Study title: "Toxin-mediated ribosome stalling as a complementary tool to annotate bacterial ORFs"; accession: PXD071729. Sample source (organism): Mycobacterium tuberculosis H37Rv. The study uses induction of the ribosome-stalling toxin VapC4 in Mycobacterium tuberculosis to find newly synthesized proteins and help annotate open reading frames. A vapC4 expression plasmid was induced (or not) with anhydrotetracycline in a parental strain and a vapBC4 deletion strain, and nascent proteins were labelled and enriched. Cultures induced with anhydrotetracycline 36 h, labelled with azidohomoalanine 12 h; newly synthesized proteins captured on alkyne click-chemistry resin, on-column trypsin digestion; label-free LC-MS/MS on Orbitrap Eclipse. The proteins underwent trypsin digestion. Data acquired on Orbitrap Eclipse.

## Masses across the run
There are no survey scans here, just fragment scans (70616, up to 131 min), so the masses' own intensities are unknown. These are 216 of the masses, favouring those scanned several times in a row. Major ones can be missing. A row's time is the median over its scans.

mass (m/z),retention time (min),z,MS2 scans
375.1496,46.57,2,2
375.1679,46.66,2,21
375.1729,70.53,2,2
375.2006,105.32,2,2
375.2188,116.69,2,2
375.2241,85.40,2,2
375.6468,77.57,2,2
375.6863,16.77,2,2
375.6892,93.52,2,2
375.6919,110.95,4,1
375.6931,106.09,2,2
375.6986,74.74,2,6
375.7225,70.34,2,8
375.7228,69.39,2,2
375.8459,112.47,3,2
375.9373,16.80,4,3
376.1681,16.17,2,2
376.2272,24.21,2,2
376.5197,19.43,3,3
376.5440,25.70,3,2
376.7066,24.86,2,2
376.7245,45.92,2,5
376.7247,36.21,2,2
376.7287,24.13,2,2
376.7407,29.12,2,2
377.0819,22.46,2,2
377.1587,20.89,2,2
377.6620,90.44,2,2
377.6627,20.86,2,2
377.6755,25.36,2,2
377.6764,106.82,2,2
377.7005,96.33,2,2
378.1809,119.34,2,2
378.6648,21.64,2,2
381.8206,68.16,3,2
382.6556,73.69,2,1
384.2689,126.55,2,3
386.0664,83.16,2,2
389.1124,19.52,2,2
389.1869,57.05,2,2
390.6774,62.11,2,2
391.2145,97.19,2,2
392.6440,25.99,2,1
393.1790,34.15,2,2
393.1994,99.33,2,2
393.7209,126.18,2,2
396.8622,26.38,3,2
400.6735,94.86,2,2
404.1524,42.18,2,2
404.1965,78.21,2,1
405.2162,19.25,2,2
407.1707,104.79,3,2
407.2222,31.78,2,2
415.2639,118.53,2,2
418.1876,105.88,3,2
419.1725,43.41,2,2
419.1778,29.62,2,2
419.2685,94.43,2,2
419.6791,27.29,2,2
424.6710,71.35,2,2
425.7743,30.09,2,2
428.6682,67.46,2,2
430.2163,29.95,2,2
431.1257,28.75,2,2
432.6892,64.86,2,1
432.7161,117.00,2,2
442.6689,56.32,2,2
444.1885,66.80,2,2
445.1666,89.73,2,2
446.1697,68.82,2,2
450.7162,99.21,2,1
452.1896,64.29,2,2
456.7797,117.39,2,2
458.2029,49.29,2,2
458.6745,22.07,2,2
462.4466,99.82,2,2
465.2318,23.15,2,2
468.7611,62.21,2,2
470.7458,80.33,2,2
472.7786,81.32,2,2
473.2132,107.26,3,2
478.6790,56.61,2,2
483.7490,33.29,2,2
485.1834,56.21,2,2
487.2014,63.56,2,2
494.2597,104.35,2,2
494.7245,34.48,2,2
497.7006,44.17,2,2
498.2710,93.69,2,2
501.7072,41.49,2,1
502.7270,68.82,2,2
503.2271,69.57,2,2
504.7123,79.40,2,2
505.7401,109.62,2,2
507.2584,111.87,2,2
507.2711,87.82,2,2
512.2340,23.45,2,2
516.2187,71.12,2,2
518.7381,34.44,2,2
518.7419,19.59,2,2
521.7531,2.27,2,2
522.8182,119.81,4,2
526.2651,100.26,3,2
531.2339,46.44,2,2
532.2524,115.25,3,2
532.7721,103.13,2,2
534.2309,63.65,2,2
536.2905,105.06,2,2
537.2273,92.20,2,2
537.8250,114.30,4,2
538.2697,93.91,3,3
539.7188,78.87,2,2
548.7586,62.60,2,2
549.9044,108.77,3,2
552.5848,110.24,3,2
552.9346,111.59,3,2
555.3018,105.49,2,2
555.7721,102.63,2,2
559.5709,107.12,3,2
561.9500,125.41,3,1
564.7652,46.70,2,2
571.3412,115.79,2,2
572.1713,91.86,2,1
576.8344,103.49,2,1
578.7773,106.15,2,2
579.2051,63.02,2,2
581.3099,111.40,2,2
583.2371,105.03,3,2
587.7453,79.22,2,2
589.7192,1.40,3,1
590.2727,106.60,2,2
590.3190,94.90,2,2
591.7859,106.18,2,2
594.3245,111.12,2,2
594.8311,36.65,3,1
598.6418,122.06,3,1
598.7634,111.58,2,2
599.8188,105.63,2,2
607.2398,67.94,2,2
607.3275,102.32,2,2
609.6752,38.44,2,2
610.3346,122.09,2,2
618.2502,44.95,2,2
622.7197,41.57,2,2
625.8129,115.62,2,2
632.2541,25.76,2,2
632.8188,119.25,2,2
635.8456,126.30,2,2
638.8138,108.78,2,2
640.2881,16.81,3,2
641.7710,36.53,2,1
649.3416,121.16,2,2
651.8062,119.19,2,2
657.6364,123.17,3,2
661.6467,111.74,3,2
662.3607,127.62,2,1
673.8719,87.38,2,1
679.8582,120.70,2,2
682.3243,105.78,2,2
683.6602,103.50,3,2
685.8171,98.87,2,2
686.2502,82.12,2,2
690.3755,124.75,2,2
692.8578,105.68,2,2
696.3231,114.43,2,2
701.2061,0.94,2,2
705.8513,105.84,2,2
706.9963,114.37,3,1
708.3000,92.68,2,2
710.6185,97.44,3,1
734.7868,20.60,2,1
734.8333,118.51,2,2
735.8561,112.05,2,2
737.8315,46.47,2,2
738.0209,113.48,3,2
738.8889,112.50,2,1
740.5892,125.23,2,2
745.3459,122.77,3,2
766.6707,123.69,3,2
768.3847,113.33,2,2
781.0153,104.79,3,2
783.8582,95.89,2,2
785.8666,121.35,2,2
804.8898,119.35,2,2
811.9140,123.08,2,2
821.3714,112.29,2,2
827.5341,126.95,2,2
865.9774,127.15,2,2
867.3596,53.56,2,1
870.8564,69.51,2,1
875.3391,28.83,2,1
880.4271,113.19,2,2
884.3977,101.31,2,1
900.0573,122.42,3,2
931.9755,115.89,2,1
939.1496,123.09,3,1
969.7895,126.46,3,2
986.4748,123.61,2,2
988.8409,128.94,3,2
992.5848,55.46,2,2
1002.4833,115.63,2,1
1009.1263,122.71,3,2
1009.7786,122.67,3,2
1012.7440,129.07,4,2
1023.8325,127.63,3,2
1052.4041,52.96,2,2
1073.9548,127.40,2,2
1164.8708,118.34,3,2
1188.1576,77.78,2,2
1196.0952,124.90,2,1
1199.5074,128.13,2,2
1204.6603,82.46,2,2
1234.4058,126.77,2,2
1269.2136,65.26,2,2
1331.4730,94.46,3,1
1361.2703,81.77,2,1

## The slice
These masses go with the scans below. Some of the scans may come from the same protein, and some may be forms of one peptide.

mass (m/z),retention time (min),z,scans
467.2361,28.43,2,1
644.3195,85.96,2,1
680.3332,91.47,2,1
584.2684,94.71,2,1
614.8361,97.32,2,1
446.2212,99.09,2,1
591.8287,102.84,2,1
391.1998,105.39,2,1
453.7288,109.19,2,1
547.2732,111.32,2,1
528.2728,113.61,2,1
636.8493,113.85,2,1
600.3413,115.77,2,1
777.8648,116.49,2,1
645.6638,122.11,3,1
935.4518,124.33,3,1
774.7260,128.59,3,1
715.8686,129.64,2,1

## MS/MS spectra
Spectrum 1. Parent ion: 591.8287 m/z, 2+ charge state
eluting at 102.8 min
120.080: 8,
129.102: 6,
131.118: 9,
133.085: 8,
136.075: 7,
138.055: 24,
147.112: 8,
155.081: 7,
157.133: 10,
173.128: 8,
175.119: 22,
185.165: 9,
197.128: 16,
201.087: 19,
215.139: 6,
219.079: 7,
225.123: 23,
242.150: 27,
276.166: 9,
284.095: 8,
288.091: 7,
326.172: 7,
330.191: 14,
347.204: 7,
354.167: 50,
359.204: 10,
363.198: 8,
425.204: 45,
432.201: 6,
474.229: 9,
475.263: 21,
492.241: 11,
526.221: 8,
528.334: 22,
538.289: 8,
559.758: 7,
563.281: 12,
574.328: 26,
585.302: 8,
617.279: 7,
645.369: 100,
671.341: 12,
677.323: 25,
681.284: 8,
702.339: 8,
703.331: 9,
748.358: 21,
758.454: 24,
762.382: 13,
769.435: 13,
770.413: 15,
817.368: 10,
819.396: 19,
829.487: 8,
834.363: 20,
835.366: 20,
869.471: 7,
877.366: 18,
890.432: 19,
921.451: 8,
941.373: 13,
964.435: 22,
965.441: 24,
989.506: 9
Candidates, best first:
1. [Gln->pyro-Glu]-QLEAIAVQATR (prob. 0.99)
Annotated peaks: y_1 175.119 | y_2 276.166 | y_3 347.204 | y_4 475.263 | y_5 574.328 | y_6 645.369 | y_7 758.454 | y_8 829.487 | b_2 225.123 | b_3 354.167 | b_4 425.204 | b_5 538.289 | a_2 197.128 | a_3 326.172
Likely also present: AM[Oxidation]FDEVDSPR/2 at m/z 591.76, with b_2 219.079 | y_3 359.204 | y_4 474.229 | y_6 702.339 | y_7 817.368 | y_8 964.435

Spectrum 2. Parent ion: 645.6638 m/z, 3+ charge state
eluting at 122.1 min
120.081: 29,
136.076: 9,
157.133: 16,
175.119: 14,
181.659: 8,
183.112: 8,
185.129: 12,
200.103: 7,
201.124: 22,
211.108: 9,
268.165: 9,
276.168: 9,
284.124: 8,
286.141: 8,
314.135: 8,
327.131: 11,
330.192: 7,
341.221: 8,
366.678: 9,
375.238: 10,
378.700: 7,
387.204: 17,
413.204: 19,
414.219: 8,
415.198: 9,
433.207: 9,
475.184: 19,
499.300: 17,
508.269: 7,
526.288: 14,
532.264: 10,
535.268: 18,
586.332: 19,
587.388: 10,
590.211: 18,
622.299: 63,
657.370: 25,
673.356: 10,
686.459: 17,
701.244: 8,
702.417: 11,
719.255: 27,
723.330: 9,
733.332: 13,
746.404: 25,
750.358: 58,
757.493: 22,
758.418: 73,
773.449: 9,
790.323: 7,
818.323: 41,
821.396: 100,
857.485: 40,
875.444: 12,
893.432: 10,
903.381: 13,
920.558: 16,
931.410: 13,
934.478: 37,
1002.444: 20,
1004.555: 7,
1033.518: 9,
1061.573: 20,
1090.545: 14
Candidates, best first:
1. PSEVIFTAGGTESDNLAVK (prob. 0.90)
Annotated peaks: y_6²⁺ 330.192 | y_7 746.404 | y_8 875.444 | y_10 1033.518 | y_11 1090.545 | b_3 314.135 | b_4 413.204 | b_5 526.288 | b_6 673.356 | a_3 286.141 | imm(F) 120.081

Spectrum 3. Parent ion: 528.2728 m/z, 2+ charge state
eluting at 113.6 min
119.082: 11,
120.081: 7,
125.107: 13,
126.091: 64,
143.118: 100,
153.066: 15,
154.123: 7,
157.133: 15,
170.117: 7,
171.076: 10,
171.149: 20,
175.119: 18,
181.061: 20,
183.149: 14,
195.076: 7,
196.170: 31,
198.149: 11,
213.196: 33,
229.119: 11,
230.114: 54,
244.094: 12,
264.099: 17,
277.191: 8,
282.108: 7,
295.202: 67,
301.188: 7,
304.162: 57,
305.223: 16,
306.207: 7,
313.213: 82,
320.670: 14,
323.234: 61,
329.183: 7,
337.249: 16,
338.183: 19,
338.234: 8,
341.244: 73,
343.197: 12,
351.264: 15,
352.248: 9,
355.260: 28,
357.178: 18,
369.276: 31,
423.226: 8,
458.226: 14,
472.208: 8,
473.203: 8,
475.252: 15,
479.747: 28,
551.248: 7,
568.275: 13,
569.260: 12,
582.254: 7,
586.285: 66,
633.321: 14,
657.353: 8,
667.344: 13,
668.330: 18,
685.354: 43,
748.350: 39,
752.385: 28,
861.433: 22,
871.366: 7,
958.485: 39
Candidates, best first:
1. PPLDITDER (prob. 0.99)
Annotated peaks: y_1 175.119 | y_2 304.162 | y_5 633.321 | y_6 748.350 | y_7 861.433 | y_8 958.485 | y_8²⁺ 479.747 | b_4 423.226 | b_7 752.385

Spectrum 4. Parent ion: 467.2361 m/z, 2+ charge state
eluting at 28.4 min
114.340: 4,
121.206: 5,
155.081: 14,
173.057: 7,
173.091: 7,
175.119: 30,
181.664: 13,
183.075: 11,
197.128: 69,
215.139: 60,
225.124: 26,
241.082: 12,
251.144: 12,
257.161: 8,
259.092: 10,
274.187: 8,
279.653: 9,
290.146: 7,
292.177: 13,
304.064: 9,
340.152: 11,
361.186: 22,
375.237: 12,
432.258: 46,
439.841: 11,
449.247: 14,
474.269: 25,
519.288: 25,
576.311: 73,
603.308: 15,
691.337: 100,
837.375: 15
Candidates, best first:
1. ELDGSGTVR (prob. 0.99)
Annotated peaks: y_1 175.119 | y_2 274.187 | y_3 375.237 | y_4 432.258 | y_5 519.288 | y_6 576.311 | y_7 691.337 | y_2-NH3 257.161 | y_5-H2O²⁺ 251.144 | y_6-H2O²⁺ 279.653 | b_2-H2O 225.124 | b_3-H2O 340.152 | a_2 215.139 | int DG 173.057

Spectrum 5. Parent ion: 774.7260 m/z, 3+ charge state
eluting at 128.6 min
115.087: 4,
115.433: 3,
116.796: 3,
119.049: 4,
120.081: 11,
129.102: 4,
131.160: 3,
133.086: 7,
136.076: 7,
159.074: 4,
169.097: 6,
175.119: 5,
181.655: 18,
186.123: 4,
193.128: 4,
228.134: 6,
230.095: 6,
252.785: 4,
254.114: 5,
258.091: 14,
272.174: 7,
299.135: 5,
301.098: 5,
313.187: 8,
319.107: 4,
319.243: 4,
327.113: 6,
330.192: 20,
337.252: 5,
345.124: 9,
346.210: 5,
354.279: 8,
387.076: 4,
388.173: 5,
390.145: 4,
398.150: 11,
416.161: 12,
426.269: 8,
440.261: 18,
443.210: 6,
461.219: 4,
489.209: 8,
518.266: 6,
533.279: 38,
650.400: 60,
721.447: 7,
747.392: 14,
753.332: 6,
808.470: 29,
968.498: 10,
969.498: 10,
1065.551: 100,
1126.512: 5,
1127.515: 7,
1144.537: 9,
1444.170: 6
Candidates, best first:
1. GTC[Carbamidomethyl]AVELNLDAIPC[Carbamidomethyl]SAPLPAPR (prob. 0.99)
Annotated peaks: y_1 175.119 | y_2 272.174 | y_4 440.261 | y_6 650.400 | y_8 808.470 | y_9 968.498 | y_10 1065.551 | y_10²⁺ 533.279 | b_2 159.074 | b_3 319.107 | b_4 390.145 | b_5 489.209 | b_11 1144.537 | b_3-H2O 301.098 | b_11-H2O 1126.512 | b_11-NH3 1127.515 | a_5 461.219 | int AP 169.097 | int LN 228.134 | int PC[Carbamidomethyl]-CO 230.095 | int PC[Carbamidomethyl] 258.091 | int PC[Carbamidomethyl]S-H2O 327.113 | int PC[Carbamidomethyl]S 345.124 | int PC[Carbamidomethyl]SA 416.161 | y_9 13C 969.498

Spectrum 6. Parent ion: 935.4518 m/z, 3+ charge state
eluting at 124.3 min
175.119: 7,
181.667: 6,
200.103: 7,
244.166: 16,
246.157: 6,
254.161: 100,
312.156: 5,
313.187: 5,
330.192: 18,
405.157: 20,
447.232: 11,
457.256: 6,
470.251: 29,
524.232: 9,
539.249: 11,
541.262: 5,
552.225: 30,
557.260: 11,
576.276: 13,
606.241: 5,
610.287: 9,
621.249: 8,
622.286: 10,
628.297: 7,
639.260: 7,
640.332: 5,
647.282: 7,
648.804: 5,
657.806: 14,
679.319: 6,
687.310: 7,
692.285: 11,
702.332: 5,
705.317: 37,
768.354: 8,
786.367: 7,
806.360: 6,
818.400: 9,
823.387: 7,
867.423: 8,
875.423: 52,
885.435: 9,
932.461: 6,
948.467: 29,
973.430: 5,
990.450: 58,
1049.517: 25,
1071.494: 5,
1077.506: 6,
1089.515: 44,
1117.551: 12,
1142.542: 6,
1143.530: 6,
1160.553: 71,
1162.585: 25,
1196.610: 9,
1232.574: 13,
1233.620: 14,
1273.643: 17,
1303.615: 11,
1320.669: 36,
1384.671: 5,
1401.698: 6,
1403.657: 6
Candidates, best first:
1. SGTPDVASAVGM[Oxidation]ATAAQIAVDGLEENSAR (prob. 0.99)
Annotated peaks: y_1 175.119 | y_2 246.157 | y_4 447.232 | y_5 576.276 | y_6 705.317 | y_7 818.400 | y_8 875.423 | y_9 990.450 | y_10 1089.515 | y_11 1160.553 | y_12 1273.643 | y_13 1401.698 | b_6 557.260 | b_7 628.297 | b_9 786.367 | b_10 885.435 | b_16 1403.657 | y_6-H2O 687.310 | y_9-NH3 973.430 | y_11-H2O 1142.542 | y_11-NH3 1143.530 | y_13-NH3 1384.671 | b_6-H2O 539.249 | b_7-H2O 610.287 | b_9-H2O 768.354 | b_10-H2O 867.423 | b_12-H2O 1071.494 | int AQ 200.103 | int PDV 312.156 | int AQI 313.187 | int PDVASA 541.262

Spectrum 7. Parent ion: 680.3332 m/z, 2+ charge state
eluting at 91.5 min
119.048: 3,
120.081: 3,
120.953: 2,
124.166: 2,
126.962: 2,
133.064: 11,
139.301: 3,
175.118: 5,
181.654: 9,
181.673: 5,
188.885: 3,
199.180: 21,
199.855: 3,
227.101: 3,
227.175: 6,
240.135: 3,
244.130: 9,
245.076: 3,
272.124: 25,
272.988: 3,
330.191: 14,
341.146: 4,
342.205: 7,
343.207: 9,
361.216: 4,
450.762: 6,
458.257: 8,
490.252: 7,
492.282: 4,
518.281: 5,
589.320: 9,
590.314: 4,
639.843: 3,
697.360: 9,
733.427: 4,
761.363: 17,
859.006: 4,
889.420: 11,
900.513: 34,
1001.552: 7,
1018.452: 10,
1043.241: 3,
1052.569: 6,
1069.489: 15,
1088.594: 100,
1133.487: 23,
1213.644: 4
Candidates, best first:
1. IIDEQGDVM[Oxidation]PAR (prob. 0.99)
Annotated peaks: y_1 175.118 | y_3 343.207 | y_4 490.252 | y_5 589.320 | y_7 761.363 | y_8 889.420 | y_9 1018.452 | y_10 1133.487 | b_2 227.175 | b_3 342.205 | y_7-CH4SO 697.360 | y_10-CH4SO 1069.489 | a_2 199.180 | int GDV 272.124

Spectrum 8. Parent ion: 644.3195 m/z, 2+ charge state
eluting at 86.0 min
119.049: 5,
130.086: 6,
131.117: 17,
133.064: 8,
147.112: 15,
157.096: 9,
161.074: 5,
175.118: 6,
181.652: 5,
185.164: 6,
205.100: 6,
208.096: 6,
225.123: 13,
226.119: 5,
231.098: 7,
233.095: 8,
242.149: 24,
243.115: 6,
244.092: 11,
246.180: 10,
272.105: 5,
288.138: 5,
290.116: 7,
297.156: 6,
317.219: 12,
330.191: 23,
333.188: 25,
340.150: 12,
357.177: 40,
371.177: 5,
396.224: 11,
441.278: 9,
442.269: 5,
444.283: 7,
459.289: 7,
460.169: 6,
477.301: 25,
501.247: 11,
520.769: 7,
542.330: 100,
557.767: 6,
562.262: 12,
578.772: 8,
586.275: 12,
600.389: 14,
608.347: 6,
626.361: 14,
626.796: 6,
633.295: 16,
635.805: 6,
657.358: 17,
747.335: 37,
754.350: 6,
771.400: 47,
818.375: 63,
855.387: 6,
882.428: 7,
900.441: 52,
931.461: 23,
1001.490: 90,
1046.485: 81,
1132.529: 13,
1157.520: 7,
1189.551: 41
Candidates, best first:
1. LQDIANANDGTR (prob. 0.99)
Annotated peaks: y_1 175.118 | y_3 333.188 | y_5 562.262 | y_6 633.295 | y_7 747.335 | y_8 818.375 | y_9 931.461 | y_10 1046.485 | b_2 242.149 | b_3 357.177 | y_11-NH3 1157.520 | y_11-H2O²⁺ 578.772 | b_2-NH3 225.123 | b_3-NH3 340.150 | parent-NH3²⁺ 635.805
Likely also present: VGMTENDPQAVK/2 at m/z 644.81, with y_1 147.112 | b_2 157.096 | y_2 246.180 | b_3 288.138 | y_3 317.219 | y_5 542.330 | y_6 657.358 | y_7 771.400 | y_8 900.441 | y_9 1001.490 | y_10 1132.529 | y_11 1189.551

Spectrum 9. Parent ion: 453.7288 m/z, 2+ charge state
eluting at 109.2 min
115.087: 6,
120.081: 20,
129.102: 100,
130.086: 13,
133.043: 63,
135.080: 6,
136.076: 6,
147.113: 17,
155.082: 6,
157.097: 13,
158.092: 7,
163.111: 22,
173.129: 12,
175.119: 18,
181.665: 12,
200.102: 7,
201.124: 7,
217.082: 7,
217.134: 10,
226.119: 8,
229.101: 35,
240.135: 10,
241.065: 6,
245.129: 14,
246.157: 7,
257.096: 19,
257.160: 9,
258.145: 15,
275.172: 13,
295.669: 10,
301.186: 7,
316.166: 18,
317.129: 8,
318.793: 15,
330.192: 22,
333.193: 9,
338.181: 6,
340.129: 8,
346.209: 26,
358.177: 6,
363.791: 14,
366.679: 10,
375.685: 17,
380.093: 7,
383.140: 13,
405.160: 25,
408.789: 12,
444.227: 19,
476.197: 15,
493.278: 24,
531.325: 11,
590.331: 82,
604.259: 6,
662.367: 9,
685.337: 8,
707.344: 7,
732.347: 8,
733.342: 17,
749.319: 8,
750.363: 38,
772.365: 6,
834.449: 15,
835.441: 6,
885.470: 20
Candidates, best first:
1. GVC[Carbamidomethyl]PFAQK (prob. 0.99)
Annotated peaks: y_1 147.113 | y_2 275.172 | y_3 346.209 | y_4 493.278 | y_5 590.331 | y_5²⁺ 295.669 | y_6 750.363 | y_6²⁺ 375.685 | b_2 157.097 | b_3 317.129 | y_1-NH3 130.086 | y_2-H2O 257.160 | y_2-NH3 258.145 | y_6-NH3 733.342 | a_2 129.102 | int AQ 200.102 | int PF-CO 217.134 | int PF 245.129 | int PFA 316.166 | int C[Carbamidomethyl]PF 405.160 | int PFAQ 444.227 | int C[Carbamidomethyl]PFA 476.197 | imm(F) 120.081 | imm(C(cam)) 133.043

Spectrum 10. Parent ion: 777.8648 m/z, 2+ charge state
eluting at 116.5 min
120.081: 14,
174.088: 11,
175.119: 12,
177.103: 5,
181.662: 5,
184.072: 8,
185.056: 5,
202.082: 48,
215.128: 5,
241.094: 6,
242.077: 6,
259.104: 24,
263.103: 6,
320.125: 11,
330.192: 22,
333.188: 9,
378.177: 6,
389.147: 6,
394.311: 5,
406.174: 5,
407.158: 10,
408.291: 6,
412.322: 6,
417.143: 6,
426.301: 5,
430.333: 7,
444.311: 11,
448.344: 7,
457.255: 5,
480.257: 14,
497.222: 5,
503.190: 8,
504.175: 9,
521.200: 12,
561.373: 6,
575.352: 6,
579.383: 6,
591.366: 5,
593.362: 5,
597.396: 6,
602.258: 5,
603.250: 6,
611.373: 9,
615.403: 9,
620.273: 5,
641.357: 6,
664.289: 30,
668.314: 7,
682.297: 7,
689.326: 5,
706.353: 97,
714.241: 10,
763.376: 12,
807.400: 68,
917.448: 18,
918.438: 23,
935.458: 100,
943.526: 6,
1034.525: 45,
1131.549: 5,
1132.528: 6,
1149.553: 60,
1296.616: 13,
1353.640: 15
Candidates, best first:
1. NSGFDVQTPEFSAR (prob. 0.99)
Annotated peaks: y_1 175.119 | y_3 333.188 | y_4 480.257 | y_6 706.353 | y_7 807.400 | y_8 935.458 | y_9 1034.525 | y_10 1149.553 | y_11 1296.616 | y_12 1353.640 | b_2 202.082 | b_3 259.104 | b_4 406.174 | b_5 521.200 | b_6 620.273 | y_6-NH3 689.326 | y_8-H2O 917.448 | y_8-NH3 918.438 | y_10-H2O 1131.549 | y_10-NH3 1132.528 | y_12-H2O²⁺ 668.314 | b_2-H2O 184.072 | b_2-NH3 185.056 | b_3-H2O 241.094 | b_3-NH3 242.077 | b_4-NH3 389.147 | b_5-H2O 503.190 | b_5-NH3 504.175 | b_6-H2O 602.258 | a_2 174.088 | a_4 378.177 | int FD 263.103 | int GFD 320.125 | int SGFD 407.158 | imm(F) 120.081

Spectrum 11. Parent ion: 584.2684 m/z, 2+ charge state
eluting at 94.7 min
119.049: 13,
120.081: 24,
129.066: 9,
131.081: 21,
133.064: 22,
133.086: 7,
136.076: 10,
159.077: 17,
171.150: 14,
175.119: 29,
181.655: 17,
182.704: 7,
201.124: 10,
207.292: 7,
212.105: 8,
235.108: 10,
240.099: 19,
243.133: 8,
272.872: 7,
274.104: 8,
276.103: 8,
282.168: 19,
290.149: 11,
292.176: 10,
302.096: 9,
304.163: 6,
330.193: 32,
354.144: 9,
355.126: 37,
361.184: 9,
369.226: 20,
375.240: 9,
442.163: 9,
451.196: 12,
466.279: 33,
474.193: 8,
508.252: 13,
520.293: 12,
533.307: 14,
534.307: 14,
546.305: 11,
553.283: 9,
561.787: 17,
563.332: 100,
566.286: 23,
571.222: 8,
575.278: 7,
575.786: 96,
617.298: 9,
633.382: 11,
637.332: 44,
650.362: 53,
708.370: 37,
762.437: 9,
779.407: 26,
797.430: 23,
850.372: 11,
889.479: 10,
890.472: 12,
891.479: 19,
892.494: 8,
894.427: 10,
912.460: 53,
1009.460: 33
Candidates, best first:
1. SADDAAAYVER (prob. 0.99)
Annotated peaks: y_1 175.119 | y_2 304.163 | y_5 637.332 | y_6 708.370 | y_7 779.407 | y_8 894.427 | y_9 1009.460 | b_2 159.077 | b_3 274.104 | b_5-H2O 442.163 | a_2 131.081 | imm(Y) 136.076
Likely also present: QQDFSPPPPR/2 at m/z 584.79, with y_3 369.226 | y_4 466.279 | y_5 563.332 | y_6 650.362 | y_7 797.430 | y_8 912.460

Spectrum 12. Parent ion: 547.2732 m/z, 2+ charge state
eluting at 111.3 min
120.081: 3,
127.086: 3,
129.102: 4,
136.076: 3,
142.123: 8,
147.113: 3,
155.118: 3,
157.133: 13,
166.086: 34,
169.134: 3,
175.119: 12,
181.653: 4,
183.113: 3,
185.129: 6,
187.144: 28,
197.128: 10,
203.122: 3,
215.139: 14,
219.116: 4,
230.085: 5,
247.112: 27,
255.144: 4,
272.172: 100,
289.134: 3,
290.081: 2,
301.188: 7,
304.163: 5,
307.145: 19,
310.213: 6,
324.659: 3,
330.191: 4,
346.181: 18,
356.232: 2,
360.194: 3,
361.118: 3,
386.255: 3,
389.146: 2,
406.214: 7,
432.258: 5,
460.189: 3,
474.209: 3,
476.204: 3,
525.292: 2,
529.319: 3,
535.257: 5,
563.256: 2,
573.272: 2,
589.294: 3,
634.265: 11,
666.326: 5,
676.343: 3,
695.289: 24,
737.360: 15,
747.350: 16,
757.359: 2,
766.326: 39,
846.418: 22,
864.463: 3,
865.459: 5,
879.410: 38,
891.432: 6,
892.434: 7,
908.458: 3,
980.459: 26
Candidates, best first:
1. ITLAC[Carbamidomethyl]EVC[Carbamidomethyl]K (prob. 0.99)
Annotated peaks: y_1 147.113 | y_2 307.145 | y_3 406.214 | y_4 535.257 | y_5 695.289 | y_6 766.326 | y_7 879.410 | y_8 980.459 | b_2 215.139 | y_1-H2O 129.102 | y_2-H2O 289.134 | b_2-H2O 197.128 | b_3-H2O 310.213 | a_2 187.144 | int AC[Carbamidomethyl]E 361.118 | int AC[Carbamidomethyl]EV 460.189
Likely also present: VM[Oxidation]VIC[Carbamidomethyl]SDPR/2 at m/z 546.76, with y_1 175.119 | b_2 247.112 | y_2 272.172 | b_3 346.181 | y_5 634.265 | y_6 747.350 | y_7 846.418

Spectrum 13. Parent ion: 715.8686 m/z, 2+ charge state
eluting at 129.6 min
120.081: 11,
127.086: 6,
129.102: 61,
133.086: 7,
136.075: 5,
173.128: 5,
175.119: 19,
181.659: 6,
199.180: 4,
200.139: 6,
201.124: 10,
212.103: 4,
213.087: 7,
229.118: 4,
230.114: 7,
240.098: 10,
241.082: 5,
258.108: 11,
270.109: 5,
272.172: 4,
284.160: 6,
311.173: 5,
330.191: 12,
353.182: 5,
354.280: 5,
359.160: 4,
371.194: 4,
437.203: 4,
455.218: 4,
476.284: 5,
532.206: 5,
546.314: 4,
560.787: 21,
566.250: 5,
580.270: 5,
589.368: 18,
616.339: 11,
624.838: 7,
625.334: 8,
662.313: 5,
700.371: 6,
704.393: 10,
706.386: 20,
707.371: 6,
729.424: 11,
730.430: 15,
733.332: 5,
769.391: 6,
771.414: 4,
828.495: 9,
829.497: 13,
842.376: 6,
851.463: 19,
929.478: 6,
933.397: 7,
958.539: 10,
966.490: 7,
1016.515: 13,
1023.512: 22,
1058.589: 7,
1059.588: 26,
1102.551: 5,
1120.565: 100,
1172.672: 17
Candidates, best first:
1. [Gln->pyro-Glu]-QAKPGDFDLSTLR (prob. 0.99)
Annotated peaks: y_1 175.119 | y_4 476.284 | y_5 589.368 | y_6 704.393 | y_7 851.463 | y_8 966.490 | y_9 1023.512 | y_10 1120.565 | y_10²⁺ 560.787 | y_11²⁺ 624.838 | b_3 311.173 | b_6 580.270 | b_8 842.376 | y_10-H2O 1102.551 | int PGD 270.109 | int PGDFD 532.206 | imm(F) 120.081 | y_11²⁺ 13C 625.334
Likely also present: QEITEVIALQER/2 at m/z 714.89, with b_2 258.108 | b_3 371.194 | y_5 616.339 | y_6 729.424 | y_7 828.495 | y_9 1058.589

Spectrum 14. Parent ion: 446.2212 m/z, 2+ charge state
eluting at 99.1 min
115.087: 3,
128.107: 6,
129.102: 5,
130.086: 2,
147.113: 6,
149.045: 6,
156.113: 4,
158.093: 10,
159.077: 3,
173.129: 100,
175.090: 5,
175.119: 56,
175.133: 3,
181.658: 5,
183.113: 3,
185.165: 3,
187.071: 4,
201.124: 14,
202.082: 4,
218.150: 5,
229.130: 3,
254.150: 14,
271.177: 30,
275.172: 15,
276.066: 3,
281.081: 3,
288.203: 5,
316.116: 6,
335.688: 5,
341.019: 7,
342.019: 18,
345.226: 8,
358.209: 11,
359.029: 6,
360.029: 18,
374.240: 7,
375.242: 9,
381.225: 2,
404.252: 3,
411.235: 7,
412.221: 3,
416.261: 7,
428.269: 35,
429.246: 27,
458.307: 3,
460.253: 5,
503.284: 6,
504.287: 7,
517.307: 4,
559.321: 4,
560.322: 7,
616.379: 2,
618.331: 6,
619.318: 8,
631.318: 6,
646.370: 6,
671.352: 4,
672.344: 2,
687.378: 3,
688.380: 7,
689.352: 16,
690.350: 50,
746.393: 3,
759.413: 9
Candidates, best first:
1. C[Carbamidomethyl]DVGTLAR (prob. 0.90)
Annotated peaks: y_1 175.119 | y_5 517.307 | y_6 616.379 | b_2 276.066 | y_1-NH3 158.093 | y_2-NH3 229.130

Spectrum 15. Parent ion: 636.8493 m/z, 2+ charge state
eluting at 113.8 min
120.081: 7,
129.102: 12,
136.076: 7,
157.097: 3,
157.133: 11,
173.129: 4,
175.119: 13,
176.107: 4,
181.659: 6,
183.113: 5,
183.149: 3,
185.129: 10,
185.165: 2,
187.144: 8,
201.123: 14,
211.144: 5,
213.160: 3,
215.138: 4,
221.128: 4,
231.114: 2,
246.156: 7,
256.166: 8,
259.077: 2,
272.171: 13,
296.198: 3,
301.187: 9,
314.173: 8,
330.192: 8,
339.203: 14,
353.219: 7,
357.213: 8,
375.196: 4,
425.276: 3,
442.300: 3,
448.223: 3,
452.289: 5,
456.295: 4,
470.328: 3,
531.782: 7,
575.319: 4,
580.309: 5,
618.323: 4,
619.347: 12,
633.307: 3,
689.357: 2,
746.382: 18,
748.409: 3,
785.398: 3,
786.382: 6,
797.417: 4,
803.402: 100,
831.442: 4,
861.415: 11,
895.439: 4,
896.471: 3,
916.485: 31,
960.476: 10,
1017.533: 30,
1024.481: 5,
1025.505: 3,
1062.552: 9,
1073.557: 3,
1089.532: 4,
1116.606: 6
Candidates, best first:
1. GVVTLGGNTVEAR (prob. 0.99)
Annotated peaks: y_1 175.119 | y_2 246.156 | y_3 375.196 | y_5 575.319 | y_6 689.357 | y_7 746.382 | y_8 803.402 | y_9 916.485 | y_10 1017.533 | y_11 1116.606 | b_2 157.097 | b_3 256.166 | b_4 357.213 | y_8-H2O 785.398 | y_8-NH3 786.382 | b_4-H2O 339.203 | b_5-H2O 452.289 | a_2 129.102 | int VT-CO 173.129 | int VT-H2O 183.113 | int TL-CO 187.144 | int VT 201.123 | int TL 215.138
Likely also present: ALEVLDNAM[Oxidation]PGK/2 at m/z 637.33, with b_2 185.129 | y_3 301.187 | b_3 314.173 | y_4 448.223 | y_6 633.307 | y_8 861.415 | y_9 960.476 | y_10 1089.532

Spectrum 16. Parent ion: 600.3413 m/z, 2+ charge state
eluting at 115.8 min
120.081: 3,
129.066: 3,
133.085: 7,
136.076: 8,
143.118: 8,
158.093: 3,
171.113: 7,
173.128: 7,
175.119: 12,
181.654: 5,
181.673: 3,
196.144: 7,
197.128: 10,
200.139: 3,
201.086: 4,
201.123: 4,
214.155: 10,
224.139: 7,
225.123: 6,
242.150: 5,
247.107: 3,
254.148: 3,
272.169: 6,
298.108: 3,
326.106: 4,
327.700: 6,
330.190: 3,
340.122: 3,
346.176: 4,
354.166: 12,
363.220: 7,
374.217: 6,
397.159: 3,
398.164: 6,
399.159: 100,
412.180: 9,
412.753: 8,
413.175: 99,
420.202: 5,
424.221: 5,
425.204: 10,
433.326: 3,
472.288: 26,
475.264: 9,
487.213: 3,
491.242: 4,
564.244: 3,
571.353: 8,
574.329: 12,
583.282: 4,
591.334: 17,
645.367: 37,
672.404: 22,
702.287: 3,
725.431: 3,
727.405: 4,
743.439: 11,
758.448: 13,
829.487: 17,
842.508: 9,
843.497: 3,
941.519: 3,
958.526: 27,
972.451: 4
Compared with scan 1, this peptide measures about 17.03 Da heavier. Recurring here: that scan's y_1, y_4, y_5, y_6, y_7 and y_8. Moved by the same mass: scan 1's b_2 to 242.150.
Candidates, best first:
1. QLEAIAVQATR (prob. 0.99)
Annotated peaks: y_1 175.119 | y_4 475.264 | y_5 574.329 | y_6 645.367 | y_7 758.448 | y_8 829.487 | y_9 958.526 | b_2 242.150 | y_1-NH3 158.093 | b_2-H2O 224.139 | b_2-NH3 225.123 | b_3-NH3 354.166 | b_4-H2O 424.221 | b_4-NH3 425.204 | a_2 214.155 | parent-H2O²⁺ 591.334

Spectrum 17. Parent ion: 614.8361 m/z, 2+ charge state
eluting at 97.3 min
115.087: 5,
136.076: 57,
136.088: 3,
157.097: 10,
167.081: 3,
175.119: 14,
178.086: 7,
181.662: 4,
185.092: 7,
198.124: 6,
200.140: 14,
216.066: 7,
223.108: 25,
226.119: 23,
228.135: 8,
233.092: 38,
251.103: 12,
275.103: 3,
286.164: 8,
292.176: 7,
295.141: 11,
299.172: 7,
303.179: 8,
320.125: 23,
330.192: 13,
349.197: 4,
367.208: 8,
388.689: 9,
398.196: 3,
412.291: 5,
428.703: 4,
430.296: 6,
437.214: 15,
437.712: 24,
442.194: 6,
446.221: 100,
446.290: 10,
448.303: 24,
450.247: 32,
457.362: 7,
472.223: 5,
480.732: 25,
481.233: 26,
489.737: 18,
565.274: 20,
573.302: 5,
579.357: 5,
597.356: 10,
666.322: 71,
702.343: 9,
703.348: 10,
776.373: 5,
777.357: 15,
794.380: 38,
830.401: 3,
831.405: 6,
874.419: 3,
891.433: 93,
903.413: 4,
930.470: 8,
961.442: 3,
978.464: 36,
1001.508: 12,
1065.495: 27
Candidates, best first: unidentified
Some peaks fit a peptide that may have been co-isolated: YSSPQTDFQR/2 at m/z 614.78, with y_1 175.119 | b_2 251.103 | y_2 303.179 | y_3 450.247 | y_4 565.274 | y_5 666.322 | y_6 794.380 | y_7 891.433 | y_8 978.464 | y_9 1065.495

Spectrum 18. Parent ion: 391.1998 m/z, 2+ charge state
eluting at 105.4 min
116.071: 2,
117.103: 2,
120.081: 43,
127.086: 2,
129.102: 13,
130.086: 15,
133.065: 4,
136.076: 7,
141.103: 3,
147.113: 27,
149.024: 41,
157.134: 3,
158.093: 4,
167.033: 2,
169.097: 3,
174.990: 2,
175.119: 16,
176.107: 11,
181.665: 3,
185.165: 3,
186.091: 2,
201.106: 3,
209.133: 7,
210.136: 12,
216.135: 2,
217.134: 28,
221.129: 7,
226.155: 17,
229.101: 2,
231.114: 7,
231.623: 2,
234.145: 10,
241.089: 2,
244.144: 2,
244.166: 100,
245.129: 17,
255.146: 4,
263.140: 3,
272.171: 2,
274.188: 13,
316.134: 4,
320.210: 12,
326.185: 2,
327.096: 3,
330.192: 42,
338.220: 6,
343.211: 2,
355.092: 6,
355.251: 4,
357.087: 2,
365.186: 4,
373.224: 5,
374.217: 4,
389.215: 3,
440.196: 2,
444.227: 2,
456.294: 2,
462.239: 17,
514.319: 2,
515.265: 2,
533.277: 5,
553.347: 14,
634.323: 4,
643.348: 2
Candidates, best first:
1. FTAPMSK (prob. 0.99)
Annotated peaks: y_1 147.113 | y_2 234.145 | y_3 365.186 | y_4 462.239 | y_4²⁺ 231.623 | y_5 533.277 | y_6 634.323 | y_1-H2O 129.102 | y_1-NH3 130.086 | y_2-H2O 216.135 | y_4-H2O 444.227 | y_5-H2O 515.265 | b_2-H2O 231.114 | a_2 221.129 | int PMS 316.134 | imm(F) 120.081

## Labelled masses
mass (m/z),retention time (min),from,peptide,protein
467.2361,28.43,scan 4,ELDGSGTVR,Rv0088 (or a close relative)
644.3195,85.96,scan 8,LQDIANANDGTR,lpqL
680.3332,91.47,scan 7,IIDEQGDVM[Oxidation]PAR,pks16
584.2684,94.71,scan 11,SADDAAAYVER,Rv0953c
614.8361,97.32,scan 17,unknown,-
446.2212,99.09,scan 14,C[Carbamidomethyl]DVGTLAR,Lon N-terminal domain-containing protein (P96280)
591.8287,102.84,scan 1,[Gln->pyro-Glu]-QLEAIAVQATR,FHA domain-containing protein (P96214)
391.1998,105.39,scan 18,FTAPMSK,ansP2
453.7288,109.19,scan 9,GVC[Carbamidomethyl]PFAQK,lpqL
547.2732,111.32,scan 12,ITLAC[Carbamidomethyl]EVC[Carbamidomethyl]K,rpmG2
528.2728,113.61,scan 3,PPLDITDER,ansP2
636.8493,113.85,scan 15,GVVTLGGNTVEAR,lpqL
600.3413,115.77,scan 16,QLEAIAVQATR,FHA domain-containing protein (P96214)
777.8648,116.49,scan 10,NSGFDVQTPEFSAR,lpqL
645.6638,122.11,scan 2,PSEVIFTAGGTESDNLAVK,iscS
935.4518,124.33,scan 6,SGTPDVASAVGM[Oxidation]ATAAQIAVDGLEENSAR,iscS
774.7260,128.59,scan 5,GTC[Carbamidomethyl]AVELNLDAIPC[Carbamidomethyl]SAPLPAPR,pheT
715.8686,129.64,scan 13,[Gln->pyro-Glu]-QAKPGDFDLSTLR,pks16

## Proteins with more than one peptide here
- Scans 2 and 6: 2 peptides of IscS-like cysteine desulfurase (iscS, P9WQ71). These scans cover residues 59-77 and 238-266 of its 393 residues.
- Scans 3 and 18: 2 peptides of L-asparagine permease 2 (ansP2, P9WQM7). These scans cover residues 2-10 and 334-340 of its 487 residues.
- Scans 7 and 13: 2 peptides of Putative ligase Rv1013 (pks16, O05598). These scans cover residues 267-279 and 373-384 of its 544 residues.
- Scans 8, 9, 10 and 15: 4 peptides of Probable lipoprotein aminopeptidase LpqL (lpqL, P96264). These scans cover residues 64-75, 95-108, 115-127 and 175-182 of its 500 residues.